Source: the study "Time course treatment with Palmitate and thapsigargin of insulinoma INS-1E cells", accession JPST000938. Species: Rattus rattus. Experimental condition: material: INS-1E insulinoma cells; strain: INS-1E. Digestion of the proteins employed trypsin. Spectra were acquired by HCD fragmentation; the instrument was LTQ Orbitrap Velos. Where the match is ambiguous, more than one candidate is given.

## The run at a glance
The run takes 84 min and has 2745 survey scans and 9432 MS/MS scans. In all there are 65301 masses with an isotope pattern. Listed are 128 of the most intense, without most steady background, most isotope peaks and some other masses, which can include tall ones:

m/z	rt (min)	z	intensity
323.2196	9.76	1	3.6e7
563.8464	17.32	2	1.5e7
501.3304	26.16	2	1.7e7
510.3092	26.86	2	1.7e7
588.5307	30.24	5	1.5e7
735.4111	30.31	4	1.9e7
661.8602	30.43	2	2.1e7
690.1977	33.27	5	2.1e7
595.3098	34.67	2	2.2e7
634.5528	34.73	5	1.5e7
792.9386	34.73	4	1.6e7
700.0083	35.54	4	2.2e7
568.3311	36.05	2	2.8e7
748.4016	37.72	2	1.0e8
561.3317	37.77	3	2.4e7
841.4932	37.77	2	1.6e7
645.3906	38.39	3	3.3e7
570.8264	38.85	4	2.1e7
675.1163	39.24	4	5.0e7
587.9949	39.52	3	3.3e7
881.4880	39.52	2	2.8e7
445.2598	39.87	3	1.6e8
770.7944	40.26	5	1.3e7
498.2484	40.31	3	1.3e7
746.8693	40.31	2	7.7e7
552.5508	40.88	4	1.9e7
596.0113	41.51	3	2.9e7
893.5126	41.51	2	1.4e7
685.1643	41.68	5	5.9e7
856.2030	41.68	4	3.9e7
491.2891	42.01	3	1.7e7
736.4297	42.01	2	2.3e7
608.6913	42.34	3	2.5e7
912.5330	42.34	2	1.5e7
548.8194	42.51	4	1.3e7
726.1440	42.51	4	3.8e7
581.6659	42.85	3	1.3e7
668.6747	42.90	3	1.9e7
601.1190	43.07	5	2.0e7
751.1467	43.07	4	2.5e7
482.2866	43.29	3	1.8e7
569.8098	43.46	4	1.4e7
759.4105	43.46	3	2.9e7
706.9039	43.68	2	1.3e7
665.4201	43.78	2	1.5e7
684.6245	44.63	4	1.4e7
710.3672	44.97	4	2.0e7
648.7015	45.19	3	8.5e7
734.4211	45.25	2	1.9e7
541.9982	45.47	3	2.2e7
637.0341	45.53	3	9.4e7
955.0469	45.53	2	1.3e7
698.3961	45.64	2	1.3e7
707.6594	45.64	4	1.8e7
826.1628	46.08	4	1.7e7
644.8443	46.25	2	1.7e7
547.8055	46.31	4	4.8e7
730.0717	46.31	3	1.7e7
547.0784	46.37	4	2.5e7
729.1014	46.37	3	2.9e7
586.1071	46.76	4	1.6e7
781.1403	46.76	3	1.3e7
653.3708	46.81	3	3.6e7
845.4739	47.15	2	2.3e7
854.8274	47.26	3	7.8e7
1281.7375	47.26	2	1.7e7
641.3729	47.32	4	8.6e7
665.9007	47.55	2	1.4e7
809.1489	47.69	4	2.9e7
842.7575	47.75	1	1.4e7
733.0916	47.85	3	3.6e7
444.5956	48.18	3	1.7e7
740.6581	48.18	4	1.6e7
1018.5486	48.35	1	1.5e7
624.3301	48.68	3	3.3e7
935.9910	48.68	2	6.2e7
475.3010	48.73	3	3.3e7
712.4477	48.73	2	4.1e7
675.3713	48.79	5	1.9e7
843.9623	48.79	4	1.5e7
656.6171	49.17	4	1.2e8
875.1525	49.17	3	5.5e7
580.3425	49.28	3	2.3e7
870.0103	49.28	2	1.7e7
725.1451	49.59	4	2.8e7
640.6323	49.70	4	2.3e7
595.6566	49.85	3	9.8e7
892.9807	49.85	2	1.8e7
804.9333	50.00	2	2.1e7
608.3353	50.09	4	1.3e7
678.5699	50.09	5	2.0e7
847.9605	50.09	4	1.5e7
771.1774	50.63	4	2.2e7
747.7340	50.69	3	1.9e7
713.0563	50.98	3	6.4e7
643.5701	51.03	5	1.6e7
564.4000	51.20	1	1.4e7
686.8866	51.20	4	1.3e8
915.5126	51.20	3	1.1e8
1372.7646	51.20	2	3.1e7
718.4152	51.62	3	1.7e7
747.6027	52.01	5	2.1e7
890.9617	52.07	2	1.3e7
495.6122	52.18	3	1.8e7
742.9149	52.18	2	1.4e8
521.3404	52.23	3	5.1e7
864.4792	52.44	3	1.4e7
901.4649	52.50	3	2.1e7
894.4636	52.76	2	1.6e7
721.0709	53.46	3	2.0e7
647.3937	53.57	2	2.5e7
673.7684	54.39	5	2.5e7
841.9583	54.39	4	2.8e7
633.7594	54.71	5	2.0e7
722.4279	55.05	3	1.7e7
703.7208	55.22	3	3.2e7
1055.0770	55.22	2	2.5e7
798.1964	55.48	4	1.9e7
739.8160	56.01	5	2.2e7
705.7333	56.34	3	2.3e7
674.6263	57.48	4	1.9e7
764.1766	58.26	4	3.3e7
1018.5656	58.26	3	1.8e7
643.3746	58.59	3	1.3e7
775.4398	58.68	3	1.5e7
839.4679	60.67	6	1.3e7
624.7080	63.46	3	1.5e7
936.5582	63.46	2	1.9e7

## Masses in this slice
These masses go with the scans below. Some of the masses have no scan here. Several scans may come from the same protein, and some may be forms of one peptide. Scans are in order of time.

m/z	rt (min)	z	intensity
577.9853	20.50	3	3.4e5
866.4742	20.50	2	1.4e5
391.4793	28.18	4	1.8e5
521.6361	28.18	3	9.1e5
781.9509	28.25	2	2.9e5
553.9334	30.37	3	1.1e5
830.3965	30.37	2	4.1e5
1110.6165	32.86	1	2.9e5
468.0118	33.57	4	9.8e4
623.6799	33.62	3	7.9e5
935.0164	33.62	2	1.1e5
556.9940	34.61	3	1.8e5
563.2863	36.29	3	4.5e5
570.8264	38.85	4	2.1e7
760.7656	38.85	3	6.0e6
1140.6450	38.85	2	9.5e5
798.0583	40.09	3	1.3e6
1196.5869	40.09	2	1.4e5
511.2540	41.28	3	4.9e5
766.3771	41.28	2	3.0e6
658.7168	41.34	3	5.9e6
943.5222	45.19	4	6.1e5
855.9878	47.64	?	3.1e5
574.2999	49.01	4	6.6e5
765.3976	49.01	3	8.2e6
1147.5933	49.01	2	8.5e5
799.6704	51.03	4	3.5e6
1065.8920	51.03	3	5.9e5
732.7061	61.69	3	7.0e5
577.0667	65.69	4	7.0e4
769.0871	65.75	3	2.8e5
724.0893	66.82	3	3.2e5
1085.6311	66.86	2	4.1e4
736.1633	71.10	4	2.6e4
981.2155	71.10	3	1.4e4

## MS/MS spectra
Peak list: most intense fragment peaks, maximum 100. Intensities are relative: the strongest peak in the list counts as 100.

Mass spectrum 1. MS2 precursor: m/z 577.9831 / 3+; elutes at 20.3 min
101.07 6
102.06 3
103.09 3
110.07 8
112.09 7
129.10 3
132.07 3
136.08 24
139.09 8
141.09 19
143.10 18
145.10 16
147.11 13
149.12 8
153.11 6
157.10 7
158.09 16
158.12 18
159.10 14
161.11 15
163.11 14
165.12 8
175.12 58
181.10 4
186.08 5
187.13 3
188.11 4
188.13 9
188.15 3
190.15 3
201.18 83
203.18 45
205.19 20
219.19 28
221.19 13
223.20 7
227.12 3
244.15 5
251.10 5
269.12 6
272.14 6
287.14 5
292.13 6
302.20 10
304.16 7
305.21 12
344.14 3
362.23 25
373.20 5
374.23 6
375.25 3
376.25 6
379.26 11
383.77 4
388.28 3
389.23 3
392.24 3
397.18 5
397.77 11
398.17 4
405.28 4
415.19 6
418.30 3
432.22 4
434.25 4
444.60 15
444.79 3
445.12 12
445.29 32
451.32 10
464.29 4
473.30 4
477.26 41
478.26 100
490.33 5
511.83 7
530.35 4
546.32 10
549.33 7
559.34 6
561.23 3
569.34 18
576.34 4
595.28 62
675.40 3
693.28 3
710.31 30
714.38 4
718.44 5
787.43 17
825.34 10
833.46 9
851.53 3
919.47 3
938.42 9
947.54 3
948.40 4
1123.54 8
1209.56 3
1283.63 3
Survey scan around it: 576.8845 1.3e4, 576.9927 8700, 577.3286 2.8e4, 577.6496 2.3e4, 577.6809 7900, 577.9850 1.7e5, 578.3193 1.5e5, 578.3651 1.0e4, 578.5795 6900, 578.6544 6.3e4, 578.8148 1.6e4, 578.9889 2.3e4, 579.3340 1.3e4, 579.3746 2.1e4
Fragment ions:
| m/z | ion |
|---|---|
| 175.12 | y1 +R |
| 304.16 | y2 +E |
| 432.22 | y3 +Q |
| 595.28 | y4 +Y |
| 710.31 | y5 +D |
| 825.34 | y6 +D |
| 938.42 | y7 +L |
| 362.23 | b1 +(+304.21)-G |
| 397.77 | b2(2+) +K(+304.21) |
| 511.83 | b4(2+) +LD |
| 569.34 | b5(2+) +D |
| 158.09 | y1-17 |
| 287.14 | y2-17 |
| 415.19 | y3-17 |
| 693.28 | y5-17 |
| 344.14 | int(LDD) |
| 101.07 | Imm-Q |
| 102.06 | Imm-E |
| 112.09 | Imm-R-17 |
| 136.08 | Imm-Y |
| 305.21 | intact tag |
Match: (+304.21)-GK(+304.21)LDDYQER [0.99]

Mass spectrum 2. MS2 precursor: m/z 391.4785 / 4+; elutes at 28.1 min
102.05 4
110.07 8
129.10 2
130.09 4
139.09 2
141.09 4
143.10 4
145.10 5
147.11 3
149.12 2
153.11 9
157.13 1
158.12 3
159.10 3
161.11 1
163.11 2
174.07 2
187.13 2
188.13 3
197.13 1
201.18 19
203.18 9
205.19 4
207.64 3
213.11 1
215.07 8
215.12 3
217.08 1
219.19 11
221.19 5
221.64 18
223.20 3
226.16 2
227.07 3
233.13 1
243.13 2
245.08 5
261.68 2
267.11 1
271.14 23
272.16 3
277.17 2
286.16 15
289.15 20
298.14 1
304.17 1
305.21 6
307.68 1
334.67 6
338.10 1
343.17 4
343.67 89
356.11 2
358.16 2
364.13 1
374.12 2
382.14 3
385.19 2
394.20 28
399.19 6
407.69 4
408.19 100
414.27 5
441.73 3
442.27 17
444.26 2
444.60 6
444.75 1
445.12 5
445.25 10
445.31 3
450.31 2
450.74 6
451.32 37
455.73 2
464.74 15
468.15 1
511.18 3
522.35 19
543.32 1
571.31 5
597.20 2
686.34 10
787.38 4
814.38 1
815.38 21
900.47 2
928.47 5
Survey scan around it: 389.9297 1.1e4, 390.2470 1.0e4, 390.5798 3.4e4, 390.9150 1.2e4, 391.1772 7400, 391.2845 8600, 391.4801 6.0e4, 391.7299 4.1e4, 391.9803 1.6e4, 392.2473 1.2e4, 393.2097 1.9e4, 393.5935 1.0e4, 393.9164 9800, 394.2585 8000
Fragment ions:
| m/z | ion |
|---|---|
| 451.32 | y1 +K(+304.21) |
| 226.16 | y1(2+) |
| 522.35 | y2 +A |
| 261.68 | y2(2+) |
| 442.27 | b1 +(+304.21)-H |
| 221.64 | b1(2+) |
| 571.31 | b2 +E |
| 286.16 | b2(2+) |
| 686.34 | b3 +D |
| 343.67 | b3(2+) |
| 815.38 | b4 +E |
| 408.19 | b4(2+) |
| 928.47 | b5 +L |
| 464.74 | b5(2+) |
| 334.67 | b3-18(2+) |
| 399.19 | b4-18(2+) |
| 455.73 | b5-18(2+) |
| 414.27 | a1 |
| 543.32 | a2 |
| 787.38 | a4 |
| 900.47 | a5 |
| 217.08 | int(ED-28) |
| 227.07 | int(ED-18) |
| 243.13 | int(EL) |
| 245.08 | int(ED) |
| 356.11 | int(EDE-18) |
| 358.16 | int(DEL) |
| 374.12 | int(EDE) |
| 102.05 | Imm-E |
| 110.07 | Imm-H |
| 305.21 | intact tag |
Match: (+304.21)-HEDELLAK(+304.21) [0.99]

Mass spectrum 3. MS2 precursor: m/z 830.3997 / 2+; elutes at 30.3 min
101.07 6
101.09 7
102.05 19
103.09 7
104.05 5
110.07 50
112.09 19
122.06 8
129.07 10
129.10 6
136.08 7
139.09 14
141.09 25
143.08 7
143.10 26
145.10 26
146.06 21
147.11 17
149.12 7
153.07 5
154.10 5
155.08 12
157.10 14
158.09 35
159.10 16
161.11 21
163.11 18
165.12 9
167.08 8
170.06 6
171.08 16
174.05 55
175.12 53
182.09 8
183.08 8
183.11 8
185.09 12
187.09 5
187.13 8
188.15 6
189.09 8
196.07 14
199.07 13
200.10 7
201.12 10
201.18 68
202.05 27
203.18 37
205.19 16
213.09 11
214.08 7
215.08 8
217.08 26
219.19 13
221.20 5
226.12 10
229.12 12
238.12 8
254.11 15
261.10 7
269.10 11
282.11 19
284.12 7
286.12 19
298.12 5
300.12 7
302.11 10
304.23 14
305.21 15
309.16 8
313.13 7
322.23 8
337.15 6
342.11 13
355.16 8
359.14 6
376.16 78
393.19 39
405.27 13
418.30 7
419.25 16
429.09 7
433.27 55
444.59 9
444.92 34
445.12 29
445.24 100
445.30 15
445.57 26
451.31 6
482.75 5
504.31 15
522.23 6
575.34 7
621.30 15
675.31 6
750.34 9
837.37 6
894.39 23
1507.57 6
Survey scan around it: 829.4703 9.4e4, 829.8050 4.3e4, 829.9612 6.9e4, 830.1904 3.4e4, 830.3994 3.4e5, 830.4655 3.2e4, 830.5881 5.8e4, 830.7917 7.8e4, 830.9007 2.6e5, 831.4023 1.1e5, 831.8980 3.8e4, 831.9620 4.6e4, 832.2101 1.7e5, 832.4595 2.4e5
Fragment ions:
| m/z | ion |
|---|---|
| 175.12 | y1 +R |
| 393.19 | y2 +W(+31.99) |
| 522.23 | y3 +E |
| 621.30 | y4 +V |
| 750.34 | y5 +E |
| 837.37 | y6 +S |
| 433.27 | b1 +(+304.21)-Q |
| 504.31 | b2 +A |
| 158.09 | y1-17 |
| 376.16 | y2-17 |
| 405.27 | a1 |
| 101.07 | Imm-Q |
| 102.05 | Imm-E |
| 104.05 | Imm-M |
| 112.09 | Imm-R-17 |
| 305.21 | intact tag |
Match: (+304.21)-QAATM(+15.99)SEVEW(+31.99)R [0.90]

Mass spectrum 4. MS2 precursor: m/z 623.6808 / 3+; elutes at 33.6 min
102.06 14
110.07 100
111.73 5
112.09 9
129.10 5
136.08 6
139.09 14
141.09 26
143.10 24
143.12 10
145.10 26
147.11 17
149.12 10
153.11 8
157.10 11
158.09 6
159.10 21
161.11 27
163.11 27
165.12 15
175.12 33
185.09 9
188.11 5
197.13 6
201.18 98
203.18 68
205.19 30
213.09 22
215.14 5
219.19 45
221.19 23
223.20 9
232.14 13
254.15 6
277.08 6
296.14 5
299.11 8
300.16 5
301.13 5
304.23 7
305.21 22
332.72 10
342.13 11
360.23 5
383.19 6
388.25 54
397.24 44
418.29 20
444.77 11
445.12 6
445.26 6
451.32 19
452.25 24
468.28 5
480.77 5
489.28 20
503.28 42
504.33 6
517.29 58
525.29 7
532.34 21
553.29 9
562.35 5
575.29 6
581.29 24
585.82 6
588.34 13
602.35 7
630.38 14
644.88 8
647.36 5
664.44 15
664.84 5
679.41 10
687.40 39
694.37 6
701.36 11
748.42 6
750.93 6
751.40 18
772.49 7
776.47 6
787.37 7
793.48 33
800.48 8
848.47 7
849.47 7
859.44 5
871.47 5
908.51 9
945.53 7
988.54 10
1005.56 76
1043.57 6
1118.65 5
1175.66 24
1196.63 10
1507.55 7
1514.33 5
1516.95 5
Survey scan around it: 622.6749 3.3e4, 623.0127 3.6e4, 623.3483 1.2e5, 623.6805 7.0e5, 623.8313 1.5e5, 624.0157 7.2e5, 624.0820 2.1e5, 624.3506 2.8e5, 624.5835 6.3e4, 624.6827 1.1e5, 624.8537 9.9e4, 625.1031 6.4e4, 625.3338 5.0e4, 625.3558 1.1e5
Fragment ions:
| m/z | ion |
|---|---|
| 175.12 | y1 +R |
| 232.14 | y2 +G |
| 664.44 | y3 +K(+304.21) |
| 332.72 | y3(2+) |
| 793.48 | y4 +E |
| 397.24 | y4(2+) |
| 908.51 | y5 +D |
| 1005.56 | y6 +P |
| 503.28 | y6(2+) |
| 1118.65 | y7 +L |
| 1175.66 | y8 +G |
| 588.34 | y8(2+) |
| 644.88 | y9(2+) +I |
| 452.25 | b1 +(+304.21)-M(+15.99) |
| 581.29 | b2 +E |
| 694.37 | b3 +I |
| 751.40 | b4 +G |
| 158.09 | y1-17 |
| 776.47 | y4-17 |
| 388.25 | y4-18(2+) |
| 988.54 | y6-17 |
| 517.29 | b2-64 |
| 630.38 | b3-64 |
| 687.40 | b4-64 |
| 800.48 | b5-64 |
| 553.29 | a2 |
| 602.35 | precursor-64(3+) |
| 300.16 | int(EIG) |
| 342.13 | int(PDE) |
| 383.19 | int(GLPD) |
| 102.06 | Imm-E |
| 112.09 | Imm-R-17 |
| 305.21 | intact tag |
Match: (+304.21)-M(+15.99)EIGLPDEK(+304.21)GR [0.99]

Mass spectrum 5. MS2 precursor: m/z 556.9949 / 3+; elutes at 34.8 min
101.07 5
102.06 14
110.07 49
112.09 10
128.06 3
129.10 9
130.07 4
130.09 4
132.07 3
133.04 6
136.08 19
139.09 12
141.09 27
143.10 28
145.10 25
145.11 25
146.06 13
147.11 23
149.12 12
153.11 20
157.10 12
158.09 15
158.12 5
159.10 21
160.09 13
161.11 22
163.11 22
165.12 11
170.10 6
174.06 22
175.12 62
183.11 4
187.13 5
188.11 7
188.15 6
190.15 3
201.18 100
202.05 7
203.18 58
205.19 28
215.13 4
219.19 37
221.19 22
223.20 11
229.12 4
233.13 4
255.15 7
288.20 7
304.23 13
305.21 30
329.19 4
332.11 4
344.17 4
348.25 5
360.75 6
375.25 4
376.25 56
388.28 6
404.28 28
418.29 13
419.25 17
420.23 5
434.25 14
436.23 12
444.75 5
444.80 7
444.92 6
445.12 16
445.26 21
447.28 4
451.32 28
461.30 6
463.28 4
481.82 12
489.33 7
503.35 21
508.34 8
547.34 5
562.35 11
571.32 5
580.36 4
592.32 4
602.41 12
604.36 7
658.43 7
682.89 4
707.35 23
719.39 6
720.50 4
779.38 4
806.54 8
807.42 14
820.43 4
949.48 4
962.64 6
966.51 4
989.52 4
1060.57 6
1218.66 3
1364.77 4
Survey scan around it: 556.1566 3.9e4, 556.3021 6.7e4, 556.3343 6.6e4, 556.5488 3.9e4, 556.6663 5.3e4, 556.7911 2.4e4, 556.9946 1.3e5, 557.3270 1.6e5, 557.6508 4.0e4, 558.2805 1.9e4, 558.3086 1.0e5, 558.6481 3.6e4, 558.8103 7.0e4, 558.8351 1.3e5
Fragment ions:
| m/z | ion |
|---|---|
| 175.12 | y1 +R |
| 288.20 | y2 +L |
| 720.50 | y3 +K(+304.21) |
| 360.75 | y3(2+) |
| 962.64 | y5 +LE |
| 481.82 | y5(2+) |
| 376.25 | b1 +(+304.21)-A |
| 463.28 | b2 +S |
| 592.32 | b3 +E |
| 707.35 | b4 +D |
| 820.43 | b5 +L |
| 949.48 | b6 +E |
| 158.09 | y1-17 |
| 348.25 | a1 |
| 102.06 | Imm-E |
| 112.09 | Imm-R-17 |
| 305.21 | intact tag |
Match: (+304.21)-ASEDLEK(+304.21)LR [0.99]

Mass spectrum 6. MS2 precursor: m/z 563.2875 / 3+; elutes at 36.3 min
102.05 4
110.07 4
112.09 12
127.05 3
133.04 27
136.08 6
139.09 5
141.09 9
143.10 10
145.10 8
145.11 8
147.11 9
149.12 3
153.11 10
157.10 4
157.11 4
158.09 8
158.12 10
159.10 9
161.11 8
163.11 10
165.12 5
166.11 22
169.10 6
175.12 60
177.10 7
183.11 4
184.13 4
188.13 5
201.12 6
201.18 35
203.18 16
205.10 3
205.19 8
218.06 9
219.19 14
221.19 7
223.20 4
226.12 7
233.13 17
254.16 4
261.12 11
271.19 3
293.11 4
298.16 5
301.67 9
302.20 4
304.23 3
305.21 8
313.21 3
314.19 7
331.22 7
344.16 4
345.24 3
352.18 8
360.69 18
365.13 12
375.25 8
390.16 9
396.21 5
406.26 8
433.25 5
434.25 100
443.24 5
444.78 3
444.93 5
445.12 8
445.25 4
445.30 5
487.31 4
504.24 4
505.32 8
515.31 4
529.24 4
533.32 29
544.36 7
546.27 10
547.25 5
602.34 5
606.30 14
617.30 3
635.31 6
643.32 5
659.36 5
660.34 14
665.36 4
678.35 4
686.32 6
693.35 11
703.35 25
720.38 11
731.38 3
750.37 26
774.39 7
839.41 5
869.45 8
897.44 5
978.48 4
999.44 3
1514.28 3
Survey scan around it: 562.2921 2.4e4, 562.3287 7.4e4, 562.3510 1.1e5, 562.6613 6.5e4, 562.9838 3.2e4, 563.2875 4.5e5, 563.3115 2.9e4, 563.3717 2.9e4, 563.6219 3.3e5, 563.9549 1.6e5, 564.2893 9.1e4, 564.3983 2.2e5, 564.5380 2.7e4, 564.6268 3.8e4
Fragment ions:
| m/z | ion |
|---|---|
| 175.12 | y1 +R |
| 331.22 | y2 +R |
| 166.11 | y2(2+) |
| 720.38 | y5 +PYE |
| 360.69 | y5(2+) |
| 396.21 | y6(2+) +A |
| 434.25 | b1 +(+304.21)-E |
| 533.32 | b2 +V |
| 693.35 | b3 +C(+57.02) |
| 750.37 | b4 +G |
| 897.44 | b5 +F |
| 157.11 | y1-18 |
| 158.09 | y1-17 |
| 313.21 | y2-18 |
| 314.19 | y2-17 |
| 443.24 | y3-17 |
| 606.30 | y4-17 |
| 703.35 | y5-17 |
| 352.18 | y5-17(2+) |
| 774.39 | y6-17 |
| 978.48 | y8-17 |
| 515.31 | b2-18 |
| 406.26 | a1 |
| 505.32 | a2 |
| 665.36 | a3 |
| 869.45 | a5 |
| 169.10 | int(AP) |
| 177.10 | int(GF-28) |
| 205.10 | int(GF) |
| 218.06 | int(C(+57.02)G) |
| 233.13 | int(PY-28) |
| 261.12 | int(PY) |
| 293.11 | int(YE) |
| 365.13 | int(C(+57.02)GF) |
| 390.16 | int(PYE) |
| 546.27 | int(PYER) |
| 102.05 | Imm-E |
| 112.09 | Imm-R-17 |
| 133.04 | Imm-C(cam) |
| 136.08 | Imm-Y |
| 305.21 | intact tag |
Match: (+304.21)-EVC(+57.02)GFAPYERR [0.99]

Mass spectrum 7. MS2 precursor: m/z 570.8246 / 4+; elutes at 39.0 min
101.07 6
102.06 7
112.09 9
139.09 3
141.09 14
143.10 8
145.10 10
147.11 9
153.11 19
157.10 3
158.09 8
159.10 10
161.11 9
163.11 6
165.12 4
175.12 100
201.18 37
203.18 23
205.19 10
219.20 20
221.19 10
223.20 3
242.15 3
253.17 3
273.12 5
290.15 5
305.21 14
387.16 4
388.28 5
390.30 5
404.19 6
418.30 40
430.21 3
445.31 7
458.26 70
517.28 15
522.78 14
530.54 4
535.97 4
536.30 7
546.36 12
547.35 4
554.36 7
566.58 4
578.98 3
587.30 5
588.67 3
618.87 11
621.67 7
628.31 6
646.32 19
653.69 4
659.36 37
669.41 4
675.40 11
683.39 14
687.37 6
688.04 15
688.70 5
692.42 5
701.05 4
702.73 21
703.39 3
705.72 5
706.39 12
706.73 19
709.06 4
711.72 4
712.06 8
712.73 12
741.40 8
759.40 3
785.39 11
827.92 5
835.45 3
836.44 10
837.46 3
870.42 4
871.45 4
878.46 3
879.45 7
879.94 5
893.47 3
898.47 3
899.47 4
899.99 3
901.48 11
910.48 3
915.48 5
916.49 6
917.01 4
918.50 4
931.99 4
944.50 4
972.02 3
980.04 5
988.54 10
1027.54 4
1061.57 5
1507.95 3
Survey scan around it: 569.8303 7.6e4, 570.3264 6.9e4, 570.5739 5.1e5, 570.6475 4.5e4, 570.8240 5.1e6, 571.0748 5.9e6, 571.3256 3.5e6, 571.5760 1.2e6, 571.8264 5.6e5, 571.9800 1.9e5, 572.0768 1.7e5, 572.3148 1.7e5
Fragment ions:
| m/z | ion |
|---|---|
| 175.12 | y1 +R |
| 290.15 | y2 +D |
| 404.19 | y3 +N |
| 517.28 | y4 +L |
| 646.32 | y5 +E |
| 915.48 | y7 +LR |
| 458.26 | y7(2+) |
| 522.78 | y8(2+) +E |
| 587.30 | y9(2+) +E |
| 535.97 | y10(3+) +K(+304.21) |
| 578.98 | y11(3+) +E |
| 931.99 | y12(2+) +Q |
| 621.67 | y12(3+) |
| 418.30 | b1 +(+304.21)-L |
| 546.36 | b2 +Q |
| 675.40 | b3 +E |
| 554.36 | b4(2+) +K(+304.21) |
| 618.87 | b5(2+) +E |
| 683.39 | b6(2+) +E |
| 588.67 | b9(3+) +LRE |
| 702.73 | b12(3+) +LND |
| 158.09 | y1-17 |
| 273.12 | y2-17 |
| 387.16 | y3-17 |
| 628.31 | y5-18 |
| 785.39 | y6-17 |
| 898.47 | y7-17 |
| 390.30 | a1 |
| 566.58 | precursor-17(4+) |
| 101.07 | Imm-Q |
| 102.06 | Imm-E |
| 112.09 | Imm-R-17 |
| 305.21 | intact tag |
| 547.35 | b2 isotope |
Match: (+304.21)-LQEK(+304.21)EELRELNDR [0.99]

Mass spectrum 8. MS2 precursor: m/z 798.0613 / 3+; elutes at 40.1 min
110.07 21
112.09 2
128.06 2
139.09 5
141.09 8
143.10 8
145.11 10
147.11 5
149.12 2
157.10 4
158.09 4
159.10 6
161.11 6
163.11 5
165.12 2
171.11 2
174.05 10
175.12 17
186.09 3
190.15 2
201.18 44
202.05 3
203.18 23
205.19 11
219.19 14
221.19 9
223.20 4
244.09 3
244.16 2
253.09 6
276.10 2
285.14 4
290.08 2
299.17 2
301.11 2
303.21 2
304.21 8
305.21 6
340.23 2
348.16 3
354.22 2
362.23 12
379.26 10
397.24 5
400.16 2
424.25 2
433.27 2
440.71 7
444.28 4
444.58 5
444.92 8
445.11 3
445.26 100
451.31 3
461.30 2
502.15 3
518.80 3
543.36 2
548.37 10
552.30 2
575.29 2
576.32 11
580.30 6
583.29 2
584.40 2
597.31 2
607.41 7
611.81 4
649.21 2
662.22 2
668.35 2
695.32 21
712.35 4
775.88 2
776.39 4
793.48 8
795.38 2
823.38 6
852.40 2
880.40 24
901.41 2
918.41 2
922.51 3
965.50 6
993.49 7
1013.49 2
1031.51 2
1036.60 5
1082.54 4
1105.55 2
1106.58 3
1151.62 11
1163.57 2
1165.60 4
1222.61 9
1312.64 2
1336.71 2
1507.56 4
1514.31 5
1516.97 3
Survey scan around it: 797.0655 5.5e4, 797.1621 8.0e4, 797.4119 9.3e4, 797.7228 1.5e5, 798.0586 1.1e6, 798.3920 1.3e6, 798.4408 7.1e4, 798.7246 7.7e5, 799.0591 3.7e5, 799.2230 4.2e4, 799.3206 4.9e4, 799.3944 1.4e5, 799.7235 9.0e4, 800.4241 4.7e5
Fragment ions:
| m/z | ion |
|---|---|
| 175.12 | y1 +R |
| 607.41 | y2 +K(+304.21) |
| 304.21 | y2(2+) |
| 793.48 | y4 +GE |
| 397.24 | y4(2+) |
| 922.51 | y5 +E |
| 1082.54 | y6 +C(+57.02) |
| 362.23 | b1 +(+304.21)-G |
| 580.30 | b2 +W(+31.99) |
| 695.32 | b3 +D |
| 823.38 | b4 +Q |
| 880.40 | b5 +G |
| 993.49 | b6 +L |
| 1106.58 | b7 +L |
| 1163.57 | b8 +G |
| 158.09 | y1-17 |
| 1222.61 | y8-64 |
| 776.39 | y11-18(2+) |
| 552.30 | a2 |
| 795.38 | a4 |
| 852.40 | a5 |
| 965.50 | a6 |
| 299.17 | int(QGL) |
| 301.11 | int(DQG) |
| 112.09 | Imm-R-17 |
| 305.21 | intact tag |
Match: (+304.21)-GW(+31.99)DQGLLGM(+15.99)C(+57.02)EGEK(+304.21)R [0.90]

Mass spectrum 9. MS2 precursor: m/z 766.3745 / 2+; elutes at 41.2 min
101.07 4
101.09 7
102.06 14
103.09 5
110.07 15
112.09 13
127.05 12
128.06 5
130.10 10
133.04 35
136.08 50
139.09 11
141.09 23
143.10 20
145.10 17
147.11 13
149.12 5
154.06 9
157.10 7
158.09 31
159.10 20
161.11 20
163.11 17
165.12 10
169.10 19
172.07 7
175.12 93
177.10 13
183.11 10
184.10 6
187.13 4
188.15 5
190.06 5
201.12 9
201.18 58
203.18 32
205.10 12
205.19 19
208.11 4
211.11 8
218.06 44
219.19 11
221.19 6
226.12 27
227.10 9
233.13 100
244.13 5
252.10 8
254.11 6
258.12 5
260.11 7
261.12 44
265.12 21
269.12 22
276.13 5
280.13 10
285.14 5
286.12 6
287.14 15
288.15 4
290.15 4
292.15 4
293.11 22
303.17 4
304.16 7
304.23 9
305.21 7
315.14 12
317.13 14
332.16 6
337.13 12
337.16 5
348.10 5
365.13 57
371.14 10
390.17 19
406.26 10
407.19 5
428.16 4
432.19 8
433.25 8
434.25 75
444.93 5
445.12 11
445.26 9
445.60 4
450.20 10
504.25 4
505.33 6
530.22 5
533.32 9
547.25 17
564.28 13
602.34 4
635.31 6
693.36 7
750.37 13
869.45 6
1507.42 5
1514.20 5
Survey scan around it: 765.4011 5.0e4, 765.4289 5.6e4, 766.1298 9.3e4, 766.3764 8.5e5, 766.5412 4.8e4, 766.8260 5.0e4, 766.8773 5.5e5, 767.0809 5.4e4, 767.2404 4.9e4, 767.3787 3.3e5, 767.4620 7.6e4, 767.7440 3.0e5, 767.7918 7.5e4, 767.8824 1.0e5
Relative to scan 6, this peptide measures about 156.11 Da lighter. Shared peaks include scan 6's b1, b2, b3, b4 and y1. Shifted by that mass: scan 6's y5 to 564.28 (y4 here).
Fragment ions:
| m/z | ion |
|---|---|
| 175.12 | y1 +R |
| 304.16 | y2 +E |
| 564.28 | y4 +PY |
| 635.31 | y5 +A |
| 434.25 | b1 +(+304.21)-E |
| 533.32 | b2 +V |
| 693.36 | b3 +C(+57.02) |
| 750.37 | b4 +G |
| 158.09 | y1-17 |
| 287.14 | y2-17 |
| 450.20 | y3-17 |
| 547.25 | y4-17 |
| 406.26 | a1 |
| 505.33 | a2 |
| 276.13 | int(GFA) |
| 317.13 | int(VC(+57.02)G) |
| 332.16 | int(APY) |
| 365.13 | int(C(+57.02)GF) |
| 390.17 | int(PYE) |
| 102.06 | Imm-E |
| 112.09 | Imm-R-17 |
| 133.04 | Imm-C(cam) |
| 136.08 | Imm-Y |
| 305.21 | intact tag |
Match: (+304.21)-EVC(+57.02)GFAPYER [0.99]

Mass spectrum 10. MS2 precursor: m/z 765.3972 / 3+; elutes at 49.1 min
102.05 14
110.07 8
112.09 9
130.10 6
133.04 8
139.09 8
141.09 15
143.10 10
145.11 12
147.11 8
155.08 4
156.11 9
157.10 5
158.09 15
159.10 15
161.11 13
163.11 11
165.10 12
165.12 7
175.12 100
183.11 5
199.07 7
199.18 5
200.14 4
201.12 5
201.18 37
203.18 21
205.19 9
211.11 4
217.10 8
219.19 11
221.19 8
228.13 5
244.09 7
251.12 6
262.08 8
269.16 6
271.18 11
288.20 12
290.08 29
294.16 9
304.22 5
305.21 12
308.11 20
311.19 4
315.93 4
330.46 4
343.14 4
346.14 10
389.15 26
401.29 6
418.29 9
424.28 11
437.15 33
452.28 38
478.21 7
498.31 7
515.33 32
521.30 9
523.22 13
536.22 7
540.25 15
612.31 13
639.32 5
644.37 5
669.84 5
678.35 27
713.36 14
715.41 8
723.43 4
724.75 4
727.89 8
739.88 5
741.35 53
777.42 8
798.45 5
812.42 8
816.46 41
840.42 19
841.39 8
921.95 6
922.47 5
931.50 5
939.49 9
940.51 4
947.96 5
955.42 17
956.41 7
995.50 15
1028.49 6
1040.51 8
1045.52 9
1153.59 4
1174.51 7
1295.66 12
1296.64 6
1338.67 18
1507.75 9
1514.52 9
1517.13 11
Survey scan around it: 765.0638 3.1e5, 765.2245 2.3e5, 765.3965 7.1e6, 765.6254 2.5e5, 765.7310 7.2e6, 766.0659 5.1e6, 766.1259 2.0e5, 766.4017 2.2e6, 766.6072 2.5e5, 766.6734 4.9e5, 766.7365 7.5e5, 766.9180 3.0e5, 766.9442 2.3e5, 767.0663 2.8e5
Fragment ions:
| m/z | ion |
|---|---|
| 175.12 | y1 +R |
| 288.20 | y2 +L |
| 401.29 | y3 +L |
| 515.33 | y4 +N |
| 644.37 | y5 +E |
| 715.41 | y6 +A |
| 816.46 | y7 +T |
| 1045.52 | y9 +ND |
| 678.35 | y12(2+) +PGR |
| 727.89 | y13(2+) +V |
| 777.42 | y14(2+) +V |
| 921.95 | y16(2+) +C(+57.02)E |
| 452.28 | b1 +(+304.21)-F |
| 612.31 | b2 +C(+57.02) |
| 741.35 | b3 +E |
| 840.42 | b4 +V |
| 939.49 | b5 +V |
| 739.88 | b10(2+) |
| 158.09 | y1-17 |
| 271.18 | y2-17 |
| 498.31 | y4-17 |
| 798.45 | y7-18 |
| 1338.67 | y12-17 |
| 669.84 | y12-17(2+) |
| 424.28 | a1 |
| 713.36 | a3 |
| 812.42 | a4 |
| 155.08 | int(PG) |
| 200.14 | int(NL-28) |
| 228.13 | int(NL) |
| 244.09 | int(EN) |
| 262.08 | int(C(+57.02)E-28) |
| 290.08 | int(C(+57.02)E) |
| 311.19 | int(PGR) |
| 389.15 | int(C(+57.02)EV) |
| 540.25 | int(PGRND) |
| 102.05 | Imm-E |
| 112.09 | Imm-R-17 |
| 133.04 | Imm-C(cam) |
| 305.21 | intact tag |
Match: (+304.21)-FC(+57.02)EVVPGRNDTAENLLR [0.99]

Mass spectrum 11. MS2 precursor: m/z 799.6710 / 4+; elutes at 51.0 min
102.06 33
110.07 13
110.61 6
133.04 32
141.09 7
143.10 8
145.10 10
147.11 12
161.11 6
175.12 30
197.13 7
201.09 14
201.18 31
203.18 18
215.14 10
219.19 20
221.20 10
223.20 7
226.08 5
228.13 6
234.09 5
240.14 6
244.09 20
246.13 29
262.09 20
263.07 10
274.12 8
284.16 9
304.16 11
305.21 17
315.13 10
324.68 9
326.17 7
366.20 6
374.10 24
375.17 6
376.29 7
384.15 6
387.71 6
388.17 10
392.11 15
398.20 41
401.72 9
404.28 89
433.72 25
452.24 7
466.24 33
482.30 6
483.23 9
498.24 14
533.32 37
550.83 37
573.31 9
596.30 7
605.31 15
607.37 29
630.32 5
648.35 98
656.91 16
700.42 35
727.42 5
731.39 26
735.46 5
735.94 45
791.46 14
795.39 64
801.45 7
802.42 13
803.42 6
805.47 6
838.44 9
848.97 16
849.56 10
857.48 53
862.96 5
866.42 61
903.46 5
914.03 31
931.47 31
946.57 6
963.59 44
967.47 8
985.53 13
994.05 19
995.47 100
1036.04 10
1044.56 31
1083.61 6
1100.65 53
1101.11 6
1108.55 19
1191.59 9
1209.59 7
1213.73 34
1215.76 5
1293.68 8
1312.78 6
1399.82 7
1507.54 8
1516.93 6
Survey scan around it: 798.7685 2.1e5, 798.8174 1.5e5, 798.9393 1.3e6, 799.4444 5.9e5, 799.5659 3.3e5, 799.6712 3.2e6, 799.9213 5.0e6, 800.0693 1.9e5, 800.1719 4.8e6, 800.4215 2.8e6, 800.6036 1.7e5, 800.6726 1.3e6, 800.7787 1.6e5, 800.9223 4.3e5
Fragment ions:
| m/z | ion |
|---|---|
| 175.12 | y1 +R |
| 304.16 | y2 +E |
| 963.59 | y5 +NLK(+304.21) |
| 482.30 | y5(2+) |
| 1100.65 | y6 +H |
| 550.83 | y6(2+) |
| 1213.73 | y7 +L |
| 607.37 | y7(2+) |
| 656.91 | y8(2+) +V |
| 1399.82 | y9 +S |
| 700.42 | y9(2+) |
| 735.94 | y10(2+) +A |
| 857.48 | y12(2+) +NE |
| 914.03 | y13(2+) +L |
| 994.05 | y14(2+) +C(+57.02) |
| 1044.56 | y15(2+) +T |
| 1101.11 | y16(2+) +L |
| 931.47 | y21(3+) |
| 404.28 | b1 +(+304.21)-V |
| 533.32 | b2 +E |
| 648.35 | b3 +D |
| 795.39 | b4 +M(+15.99) |
| 866.42 | b5 +A |
| 995.47 | b6 +E |
| 1108.55 | b7 +L |
| 1209.59 | b8 +T |
| 946.57 | y5-17 |
| 727.42 | y10-17(2+) |
| 791.46 | y11-18(2+) |
| 848.97 | y12-17(2+) |
| 985.53 | y14-17(2+) |
| 1036.04 | y15-17(2+) |
| 731.39 | b4-64 |
| 802.42 | b5-64 |
| 1191.59 | b8-18 |
| 376.29 | a1 |
| 838.44 | a5 |
| 967.47 | a6 |
| 197.13 | int(LT-18) |
| 201.09 | int(AE) |
| 215.14 | int(LT) |
| 226.08 | int(NE-18) |
| 228.13 | int(LN) |
| 234.09 | int(TC(+57.02)-28) |
| 244.09 | int(NE) |
| 246.13 | int(C(+57.02)L-28) |
| 262.09 | int(TC(+57.02)) |
| 263.07 | int(DM(+15.99)) |
| 274.12 | int(C(+57.02)L) |
| 315.13 | int(NEA) |
| 374.10 | int(EDM(+15.99)-18) |
| 375.17 | int(LTC(+57.02)) |
| 388.17 | int(C(+57.02)LN) |
| 392.11 | int(EDM(+15.99)) |
| 102.06 | Imm-E |
| 110.07 | Imm-H |
| 133.04 | Imm-C(cam) |
| 305.21 | intact tag |
| 803.42 | b5-64 isotope |
Match: (+304.21)-VEDM(+15.99)AELTC(+57.02)LNEASVLHNLK(+304.21)ER [0.99]

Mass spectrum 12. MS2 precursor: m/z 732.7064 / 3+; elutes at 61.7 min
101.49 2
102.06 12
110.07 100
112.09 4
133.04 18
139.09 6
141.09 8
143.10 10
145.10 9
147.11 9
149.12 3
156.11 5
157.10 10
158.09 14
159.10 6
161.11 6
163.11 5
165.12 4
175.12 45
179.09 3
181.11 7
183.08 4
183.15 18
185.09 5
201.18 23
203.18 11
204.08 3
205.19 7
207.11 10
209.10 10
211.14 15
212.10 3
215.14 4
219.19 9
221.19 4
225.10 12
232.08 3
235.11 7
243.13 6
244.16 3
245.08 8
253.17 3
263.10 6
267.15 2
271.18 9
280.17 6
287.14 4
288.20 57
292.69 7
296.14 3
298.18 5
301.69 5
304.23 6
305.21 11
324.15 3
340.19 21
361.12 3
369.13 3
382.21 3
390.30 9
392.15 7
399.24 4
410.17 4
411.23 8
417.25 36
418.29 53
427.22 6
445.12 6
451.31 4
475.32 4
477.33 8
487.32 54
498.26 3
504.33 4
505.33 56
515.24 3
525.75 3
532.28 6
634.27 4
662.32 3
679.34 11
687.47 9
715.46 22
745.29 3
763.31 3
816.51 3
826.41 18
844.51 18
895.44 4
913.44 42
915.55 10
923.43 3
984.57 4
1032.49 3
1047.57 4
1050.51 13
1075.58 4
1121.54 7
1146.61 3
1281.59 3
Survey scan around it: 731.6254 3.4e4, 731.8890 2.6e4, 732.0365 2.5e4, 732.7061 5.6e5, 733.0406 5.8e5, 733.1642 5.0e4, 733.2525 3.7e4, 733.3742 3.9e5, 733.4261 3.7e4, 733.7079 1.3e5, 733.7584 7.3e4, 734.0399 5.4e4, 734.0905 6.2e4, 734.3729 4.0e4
Fragment ions:
| m/z | ion |
|---|---|
| 175.12 | y1 +R |
| 288.20 | y2 +L |
| 417.25 | y3 +E |
| 532.28 | y4 +D |
| 679.34 | y5 +F |
| 826.41 | y6 +F |
| 913.44 | y7 +S |
| 1050.51 | y8 +H |
| 525.75 | y8(2+) |
| 1121.54 | y9 +A |
| 1281.59 | y10 +C(+57.02) |
| 418.29 | b1 +(+304.21)-L |
| 505.33 | b2 +S |
| 715.46 | b4 +PL |
| 844.51 | b5 +E |
| 915.55 | b6 +A |
| 1075.58 | b7 +C(+57.02) |
| 1146.61 | b8 +A |
| 158.09 | y1-17 |
| 271.18 | y2-17 |
| 399.24 | y3-18 |
| 515.24 | y4-17 |
| 662.32 | y5-17 |
| 895.44 | y7-18 |
| 1032.49 | y8-18 |
| 487.32 | b2-18 |
| 390.30 | a1 |
| 477.33 | a2 |
| 687.47 | a4 |
| 816.51 | a5 |
| 1047.57 | a7 |
| 157.10 | int(SP-28) |
| 181.11 | int(AH-28) |
| 183.15 | int(PL-28) |
| 185.09 | int(SP) |
| 204.08 | int(AC(+57.02)-28) |
| 207.11 | int(SF-28) |
| 209.10 | int(AH) |
| 211.14 | int(PL) |
| 215.14 | int(LE-28) |
| 225.10 | int(HS) |
| 232.08 | int(AC(+57.02)) |
| 235.11 | int(SF) |
| 243.13 | int(LE) |
| 245.08 | int(DE) |
| 263.10 | int(FD) |
| 280.17 | int(SPL-18) |
| 296.14 | int(AHS) |
| 298.18 | int(SPL) |
| 340.19 | int(PLE) |
| 361.12 | int(EAC(+57.02)) |
| 369.13 | int(C(+57.02)AH) |
| 392.15 | int(FDE) |
| 410.17 | int(FFD) |
| 411.23 | int(PLEA) |
| 427.22 | int(SPLE) |
| 102.06 | Imm-E |
| 110.07 | Imm-H |
| 112.09 | Imm-R-17 |
| 133.04 | Imm-C(cam) |
| 305.21 | intact tag |
Match: (+304.21)-LSPLEAC(+57.02)AHSFFDELR [0.99]

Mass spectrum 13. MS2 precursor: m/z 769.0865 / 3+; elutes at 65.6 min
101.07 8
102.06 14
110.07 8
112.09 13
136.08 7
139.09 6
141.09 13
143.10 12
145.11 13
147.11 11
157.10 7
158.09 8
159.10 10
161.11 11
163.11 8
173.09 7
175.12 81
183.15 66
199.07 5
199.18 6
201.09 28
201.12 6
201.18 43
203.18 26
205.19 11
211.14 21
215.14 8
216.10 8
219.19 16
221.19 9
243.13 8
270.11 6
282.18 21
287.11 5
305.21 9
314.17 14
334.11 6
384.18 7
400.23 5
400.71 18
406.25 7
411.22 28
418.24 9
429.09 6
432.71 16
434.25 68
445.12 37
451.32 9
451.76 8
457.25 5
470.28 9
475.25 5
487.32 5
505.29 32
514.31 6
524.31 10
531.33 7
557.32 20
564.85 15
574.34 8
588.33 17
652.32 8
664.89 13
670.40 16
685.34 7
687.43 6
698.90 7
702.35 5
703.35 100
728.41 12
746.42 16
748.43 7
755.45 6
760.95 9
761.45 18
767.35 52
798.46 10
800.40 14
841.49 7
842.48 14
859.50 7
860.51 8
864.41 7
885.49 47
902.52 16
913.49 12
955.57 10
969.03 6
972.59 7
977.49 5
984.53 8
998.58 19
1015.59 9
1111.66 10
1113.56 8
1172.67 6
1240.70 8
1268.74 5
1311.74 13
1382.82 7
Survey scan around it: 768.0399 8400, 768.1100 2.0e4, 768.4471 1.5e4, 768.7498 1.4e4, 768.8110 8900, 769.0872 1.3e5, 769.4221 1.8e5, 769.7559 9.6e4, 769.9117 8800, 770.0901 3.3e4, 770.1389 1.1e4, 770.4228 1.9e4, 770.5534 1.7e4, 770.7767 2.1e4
Fragment ions:
| m/z | ion |
|---|---|
| 175.12 | y1 +R |
| 487.32 | y4 +GVR |
| 574.34 | y5 +S |
| 687.43 | y6 +L |
| 902.52 | y8 +SQ |
| 451.76 | y8(2+) |
| 1015.59 | y9 +L |
| 564.85 | y10(2+) +L |
| 664.89 | y12(2+) +AE |
| 434.25 | b1 +(+304.21)-E |
| 505.29 | b2 +A |
| 652.32 | b3 +M(+15.99) |
| 767.35 | b4 +D |
| 864.41 | b5 +P |
| 977.49 | b6 +I |
| 158.09 | y1-17 |
| 470.28 | y4-17 |
| 557.32 | y5-17 |
| 670.40 | y6-17 |
| 798.46 | y7-17 |
| 885.49 | y8-17 |
| 998.58 | y9-17 |
| 1111.66 | y10-17 |
| 1240.70 | y11-17 |
| 1311.74 | y12-17 |
| 760.95 | y14-18(2+) |
| 761.45 | y14-17(2+) |
| 588.33 | b3-64 |
| 703.35 | b4-64 |
| 800.40 | b5-64 |
| 913.49 | b6-64 |
| 984.53 | b7-64 |
| 1113.56 | b8-64 |
| 406.25 | a1 |
| 282.18 | int(PIA) |
| 314.17 | int(IAE) |
| 334.11 | int(AM(+15.99)D) |
| 400.23 | int(SGVR) |
| 411.22 | int(PIAE) |
| 524.31 | int(PIAEL) |
| 101.07 | Imm-Q |
| 102.06 | Imm-E |
| 112.09 | Imm-R-17 |
| 305.21 | intact tag |
Match: (+304.21)-EAM(+15.99)DPIAELLSQLSGVRR [0.99]

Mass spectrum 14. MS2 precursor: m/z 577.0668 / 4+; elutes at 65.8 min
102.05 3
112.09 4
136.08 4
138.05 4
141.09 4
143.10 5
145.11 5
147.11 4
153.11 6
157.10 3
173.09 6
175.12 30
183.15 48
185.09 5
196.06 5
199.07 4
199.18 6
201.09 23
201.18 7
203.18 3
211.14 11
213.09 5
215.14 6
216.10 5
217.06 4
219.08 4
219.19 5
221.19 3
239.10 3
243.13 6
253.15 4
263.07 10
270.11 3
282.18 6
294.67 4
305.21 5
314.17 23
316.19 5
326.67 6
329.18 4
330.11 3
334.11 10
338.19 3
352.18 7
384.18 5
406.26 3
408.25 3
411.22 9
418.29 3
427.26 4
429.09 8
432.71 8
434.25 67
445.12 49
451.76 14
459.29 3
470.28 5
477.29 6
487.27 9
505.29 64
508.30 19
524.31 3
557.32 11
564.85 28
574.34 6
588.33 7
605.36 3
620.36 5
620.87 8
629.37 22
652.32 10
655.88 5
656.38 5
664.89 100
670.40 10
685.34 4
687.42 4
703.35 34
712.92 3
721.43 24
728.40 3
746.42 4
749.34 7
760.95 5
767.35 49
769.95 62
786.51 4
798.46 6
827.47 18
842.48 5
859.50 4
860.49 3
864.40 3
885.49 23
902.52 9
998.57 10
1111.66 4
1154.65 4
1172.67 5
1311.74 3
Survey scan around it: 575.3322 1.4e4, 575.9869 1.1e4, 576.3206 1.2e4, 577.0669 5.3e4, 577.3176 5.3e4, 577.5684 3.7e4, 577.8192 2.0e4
Same neutral mass as scan 13, at another charge and at about the same time. Recurring here: that scan's b5, y1, y5, y6, y8, y8(2+), y10(2+) and y12(2+).
Fragment ions:
| m/z | ion |
|---|---|
| 175.12 | y1 +R |
| 574.34 | y5 |
| 687.42 | y6 +L |
| 408.25 | y7(2+) +Q |
| 902.52 | y8 +S |
| 451.76 | y8(2+) |
| 508.30 | y9(2+) +L |
| 564.85 | y10(2+) +L |
| 629.37 | y11(2+) +E |
| 664.89 | y12(2+) +A |
| 721.43 | y13(2+) +I |
| 769.95 | y14(2+) +P |
| 827.47 | y15(2+) +D |
| 434.25 | b1 +(+304.21)-E |
| 505.29 | b2 +A |
| 652.32 | b3 +M(+15.99) |
| 767.35 | b4 +D |
| 864.40 | b5 +P |
| 470.28 | y4-17 |
| 557.32 | y5-17 |
| 670.40 | y6-17 |
| 798.46 | y7-17 |
| 885.49 | y8-17 |
| 998.57 | y9-17 |
| 1111.66 | y10-17 |
| 620.36 | y11-18(2+) |
| 1311.74 | y12-17 |
| 655.88 | y12-18(2+) |
| 656.38 | y12-17(2+) |
| 712.92 | y13-17(2+) |
| 760.95 | y14-18(2+) |
| 588.33 | b3-64 |
| 703.35 | b4-64 |
| 749.34 | b4-18 |
| 406.26 | a1 |
| 477.29 | a2 |
| 157.10 | int(GV) |
| 173.09 | int(AE-28) |
| 183.15 | int(PI-28) |
| 185.09 | int(DP-28) |
| 201.09 | int(AE) |
| 211.14 | int(PI) |
| 213.09 | int(DP) |
| 215.14 | int(EL-28) |
| 216.10 | int(SQ) |
| 219.08 | int(AM(+15.99)) |
| 243.13 | int(EL) |
| 263.07 | int(M(+15.99)D) |
| 282.18 | int(PIA) |
| 314.17 | int(IAE) |
| 329.18 | int(LSQ) |
| 334.11 | int(AM(+15.99)D) |
| 411.22 | int(PIAE) |
| 427.26 | int(IAEL) |
| 524.31 | int(PIAEL) |
| 102.05 | Imm-E |
| 112.09 | Imm-R-17 |
| 305.21 | intact tag |
Match: (+304.21)-EAM(+15.99)DPIAELLSQLSGVRR [0.99]

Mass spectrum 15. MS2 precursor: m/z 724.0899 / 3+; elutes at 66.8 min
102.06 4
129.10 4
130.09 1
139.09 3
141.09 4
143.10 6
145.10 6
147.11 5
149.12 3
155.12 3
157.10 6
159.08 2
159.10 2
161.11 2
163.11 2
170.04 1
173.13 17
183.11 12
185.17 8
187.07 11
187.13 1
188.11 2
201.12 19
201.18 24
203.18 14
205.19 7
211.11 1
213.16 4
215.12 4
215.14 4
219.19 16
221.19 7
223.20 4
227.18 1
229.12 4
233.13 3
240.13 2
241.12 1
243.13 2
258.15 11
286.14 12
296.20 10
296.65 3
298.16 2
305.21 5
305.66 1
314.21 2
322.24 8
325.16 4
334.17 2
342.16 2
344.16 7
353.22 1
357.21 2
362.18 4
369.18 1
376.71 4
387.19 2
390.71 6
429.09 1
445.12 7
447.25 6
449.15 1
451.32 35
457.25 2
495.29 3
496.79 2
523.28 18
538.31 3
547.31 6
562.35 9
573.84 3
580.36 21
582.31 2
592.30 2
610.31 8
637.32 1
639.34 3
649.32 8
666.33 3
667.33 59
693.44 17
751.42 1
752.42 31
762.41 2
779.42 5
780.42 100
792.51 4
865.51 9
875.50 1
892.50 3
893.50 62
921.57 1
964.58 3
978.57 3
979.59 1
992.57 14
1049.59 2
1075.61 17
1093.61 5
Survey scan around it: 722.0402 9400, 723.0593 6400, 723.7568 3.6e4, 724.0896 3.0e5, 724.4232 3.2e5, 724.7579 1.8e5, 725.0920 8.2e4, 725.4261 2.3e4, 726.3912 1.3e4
Fragment ions:
| m/z | ion |
|---|---|
| 451.32 | y1 +K(+304.21) |
| 580.36 | y2 +E |
| 693.44 | y3 +L |
| 792.51 | y4 +V |
| 978.57 | y6 +GE |
| 523.28 | b1 +(+304.21)-W(+31.99) |
| 610.31 | b2 +S |
| 667.33 | b3 +G |
| 780.42 | b4 +L |
| 893.50 | b5 +L |
| 992.57 | b6 +V |
| 1093.61 | b7 +T |
| 562.35 | y2-18 |
| 592.30 | b2-18 |
| 649.32 | b3-18 |
| 762.41 | b4-18 |
| 875.50 | b5-18 |
| 1075.61 | b7-18 |
| 495.29 | a1 |
| 639.34 | a3 |
| 752.42 | a4 |
| 865.51 | a5 |
| 964.58 | a6 |
| 129.10 | int(VG-28) |
| 157.10 | int(VG) |
| 159.08 | int(GE-28) |
| 173.13 | int(VT-28) |
| 183.11 | int(VT-18) |
| 185.17 | int(LV-28) |
| 187.07 | int(GE) |
| 201.12 | int(VT) |
| 211.11 | int(EV-18) |
| 213.16 | int(LV) |
| 215.14 | int(LE-28) |
| 227.18 | int(LL) |
| 229.12 | int(EV) |
| 240.13 | int(SGL-18) |
| 243.13 | int(LE) |
| 258.15 | int(SGL) |
| 286.14 | int(VGE) |
| 296.20 | int(LVT-18) |
| 314.21 | int(LVT) |
| 357.21 | int(VTVG) |
| 387.19 | int(TVGE) |
| 102.06 | Imm-E |
| 305.21 | intact tag |
| 979.59 | y6 isotope |
Match: (+304.21)-W(+31.99)SGLLVTVGEVLEK(+304.21) [0.90]

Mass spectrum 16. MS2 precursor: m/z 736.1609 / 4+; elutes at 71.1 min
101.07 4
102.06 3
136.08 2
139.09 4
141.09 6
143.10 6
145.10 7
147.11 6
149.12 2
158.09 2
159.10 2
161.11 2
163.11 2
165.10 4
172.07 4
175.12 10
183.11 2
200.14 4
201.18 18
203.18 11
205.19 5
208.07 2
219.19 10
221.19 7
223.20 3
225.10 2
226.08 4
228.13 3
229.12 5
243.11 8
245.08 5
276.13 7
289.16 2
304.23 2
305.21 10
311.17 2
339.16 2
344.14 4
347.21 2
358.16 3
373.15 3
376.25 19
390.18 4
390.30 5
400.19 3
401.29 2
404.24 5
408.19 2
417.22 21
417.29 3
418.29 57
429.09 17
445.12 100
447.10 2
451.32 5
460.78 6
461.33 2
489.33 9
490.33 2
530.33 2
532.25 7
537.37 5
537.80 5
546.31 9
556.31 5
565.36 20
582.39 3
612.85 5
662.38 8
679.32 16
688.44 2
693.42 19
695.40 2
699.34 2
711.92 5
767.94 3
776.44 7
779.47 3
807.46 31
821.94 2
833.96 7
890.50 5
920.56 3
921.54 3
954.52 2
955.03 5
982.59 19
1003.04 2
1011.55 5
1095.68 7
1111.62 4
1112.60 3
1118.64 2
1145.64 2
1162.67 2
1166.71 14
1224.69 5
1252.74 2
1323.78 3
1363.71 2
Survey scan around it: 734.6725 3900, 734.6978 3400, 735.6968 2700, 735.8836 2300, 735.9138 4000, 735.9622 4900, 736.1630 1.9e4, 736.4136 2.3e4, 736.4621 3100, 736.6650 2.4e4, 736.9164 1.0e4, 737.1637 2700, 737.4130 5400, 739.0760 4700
Fragment ions:
| m/z | ion |
|---|---|
| 175.12 | y1 +R |
| 289.16 | y2 +N |
| 417.22 | y3 +Q |
| 532.25 | y4 +D |
| 679.32 | y5 +F |
| 1111.62 | y6 +K(+304.21) |
| 556.31 | y6(2+) |
| 1224.69 | y7 +L |
| 612.85 | y7(2+) |
| 1323.78 | y8 +V |
| 662.38 | y8(2+) |
| 711.92 | y9(2+) +V |
| 776.44 | y10(2+) +E |
| 833.96 | y11(2+) +D |
| 890.50 | y12(2+) +L |
| 954.52 | y14(2+) +GA |
| 1011.55 | y15(2+) +N |
| 418.29 | b1 +(+304.21)-I |
| 565.36 | b2 +F |
| 693.42 | b3 +Q |
| 807.46 | b4 +N |
| 920.56 | b5 +L |
| 1162.67 | b8 +NGA |
| 158.09 | y1-17 |
| 400.19 | y3-17 |
| 767.94 | y10-17(2+) |
| 1003.04 | y15-17(2+) |
| 1145.64 | b8-17 |
| 390.30 | a1 |
| 537.37 | a2 |
| 779.47 | a4 |
| 243.11 | int(NGA) |
| 344.14 | int(DEV) |
| 358.16 | int(LDE) |
| 390.18 | int(FQN) |
| 695.40 | int(K(+304.21)FD) |
| 101.07 | Imm-Q |
| 102.06 | Imm-E |
| 305.21 | intact tag |
| 955.03 | y14(2+) isotope |
Match: (+304.21)-IFQNLNGALDEVVLK(+304.21)FDQNR [0.99]

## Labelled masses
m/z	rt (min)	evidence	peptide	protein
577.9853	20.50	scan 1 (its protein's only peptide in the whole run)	(+304.21)-GK(+304.21)LDDYQER	Caprin1 (rests on one peptide)
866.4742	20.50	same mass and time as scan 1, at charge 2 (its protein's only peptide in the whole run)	(+304.21)-GK(+304.21)LDDYQER	Caprin1 (rests on one peptide)
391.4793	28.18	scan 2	(+304.21)-HEDELLAK(+304.21)	Myh9
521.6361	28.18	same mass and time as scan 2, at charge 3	(+304.21)-HEDELLAK(+304.21)	Myh9
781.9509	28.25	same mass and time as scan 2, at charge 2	(+304.21)-HEDELLAK(+304.21)	Myh9
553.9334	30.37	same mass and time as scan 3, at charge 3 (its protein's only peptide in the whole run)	(+304.21)-QAATM(+15.99)SEVEW(+31.99)R	Srp68 (rests on one peptide)
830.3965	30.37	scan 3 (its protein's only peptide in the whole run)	(+304.21)-QAATM(+15.99)SEVEW(+31.99)R	Srp68 (rests on one peptide)
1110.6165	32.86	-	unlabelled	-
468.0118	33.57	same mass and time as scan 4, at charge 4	(+304.21)-M(+15.99)EIGLPDEK(+304.21)GR	Nsf
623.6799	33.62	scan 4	(+304.21)-M(+15.99)EIGLPDEK(+304.21)GR	Nsf
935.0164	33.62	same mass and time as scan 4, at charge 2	(+304.21)-M(+15.99)EIGLPDEK(+304.21)GR	Nsf
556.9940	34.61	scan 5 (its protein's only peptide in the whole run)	(+304.21)-ASEDLEK(+304.21)LR	Kat7 (rests on one peptide)
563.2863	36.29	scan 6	(+304.21)-EVC(+57.02)GFAPYERR	60S ribosomal protein L36 (A0ABK0LSU1)
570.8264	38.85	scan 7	(+304.21)-LQEK(+304.21)EELRELNDR	Lmnb1
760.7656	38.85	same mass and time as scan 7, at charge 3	(+304.21)-LQEK(+304.21)EELRELNDR	Lmnb1
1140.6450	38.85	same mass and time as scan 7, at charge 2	(+304.21)-LQEK(+304.21)EELRELNDR	Lmnb1
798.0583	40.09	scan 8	(+304.21)-GW(+31.99)DQGLLGM(+15.99)C(+57.02)EGEK(+304.21)R	Fkbp2
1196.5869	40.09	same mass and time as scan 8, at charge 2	(+304.21)-GW(+31.99)DQGLLGM(+15.99)C(+57.02)EGEK(+304.21)R	Fkbp2
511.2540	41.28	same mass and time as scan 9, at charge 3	(+304.21)-EVC(+57.02)GFAPYER	60S ribosomal protein L36 (A0ABK0LSU1)
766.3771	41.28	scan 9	(+304.21)-EVC(+57.02)GFAPYER	60S ribosomal protein L36 (A0ABK0LSU1)
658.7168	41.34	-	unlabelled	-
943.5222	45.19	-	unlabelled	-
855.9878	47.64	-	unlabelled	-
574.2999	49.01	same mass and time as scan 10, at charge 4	(+304.21)-FC(+57.02)EVVPGRNDTAENLLR	Isyna1
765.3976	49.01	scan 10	(+304.21)-FC(+57.02)EVVPGRNDTAENLLR	Isyna1
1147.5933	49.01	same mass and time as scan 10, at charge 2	(+304.21)-FC(+57.02)EVVPGRNDTAENLLR	Isyna1
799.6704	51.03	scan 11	(+304.21)-VEDM(+15.99)AELTC(+57.02)LNEASVLHNLK(+304.21)ER	Myh9
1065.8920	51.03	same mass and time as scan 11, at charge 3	(+304.21)-VEDM(+15.99)AELTC(+57.02)LNEASVLHNLK(+304.21)ER	Myh9
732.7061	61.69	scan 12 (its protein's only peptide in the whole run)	(+304.21)-LSPLEAC(+57.02)AHSFFDELR	Gsk3a (rests on one peptide)
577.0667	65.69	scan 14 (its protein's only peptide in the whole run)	(+304.21)-EAM(+15.99)DPIAELLSQLSGVRR	Kcmf1 (rests on one peptide)
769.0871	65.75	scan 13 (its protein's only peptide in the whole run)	(+304.21)-EAM(+15.99)DPIAELLSQLSGVRR	Kcmf1 (rests on one peptide)
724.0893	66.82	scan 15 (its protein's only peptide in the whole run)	(+304.21)-W(+31.99)SGLLVTVGEVLEK(+304.21)	Prrc1 (rests on one peptide)
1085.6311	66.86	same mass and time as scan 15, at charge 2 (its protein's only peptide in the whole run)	(+304.21)-W(+31.99)SGLLVTVGEVLEK(+304.21)	Prrc1 (rests on one peptide)
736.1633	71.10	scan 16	(+304.21)-IFQNLNGALDEVVLK(+304.21)FDQNR	Plod3
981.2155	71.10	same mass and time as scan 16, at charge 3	(+304.21)-IFQNLNGALDEVVLK(+304.21)FDQNR	Plod3

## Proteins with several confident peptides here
- Scans 2 and 11: 2 peptides of Myosin-9 (Myh9, Q62812, Rattus norvegicus). These scans cover residues 83-104 and 843-850 of its 1961 residues.
- Scans 6 and 9: 2 peptides of 60S ribosomal protein L36 (A0ABK0LSU1, Rattus norvegicus). These scans cover residues 108-118 of its 167 residues.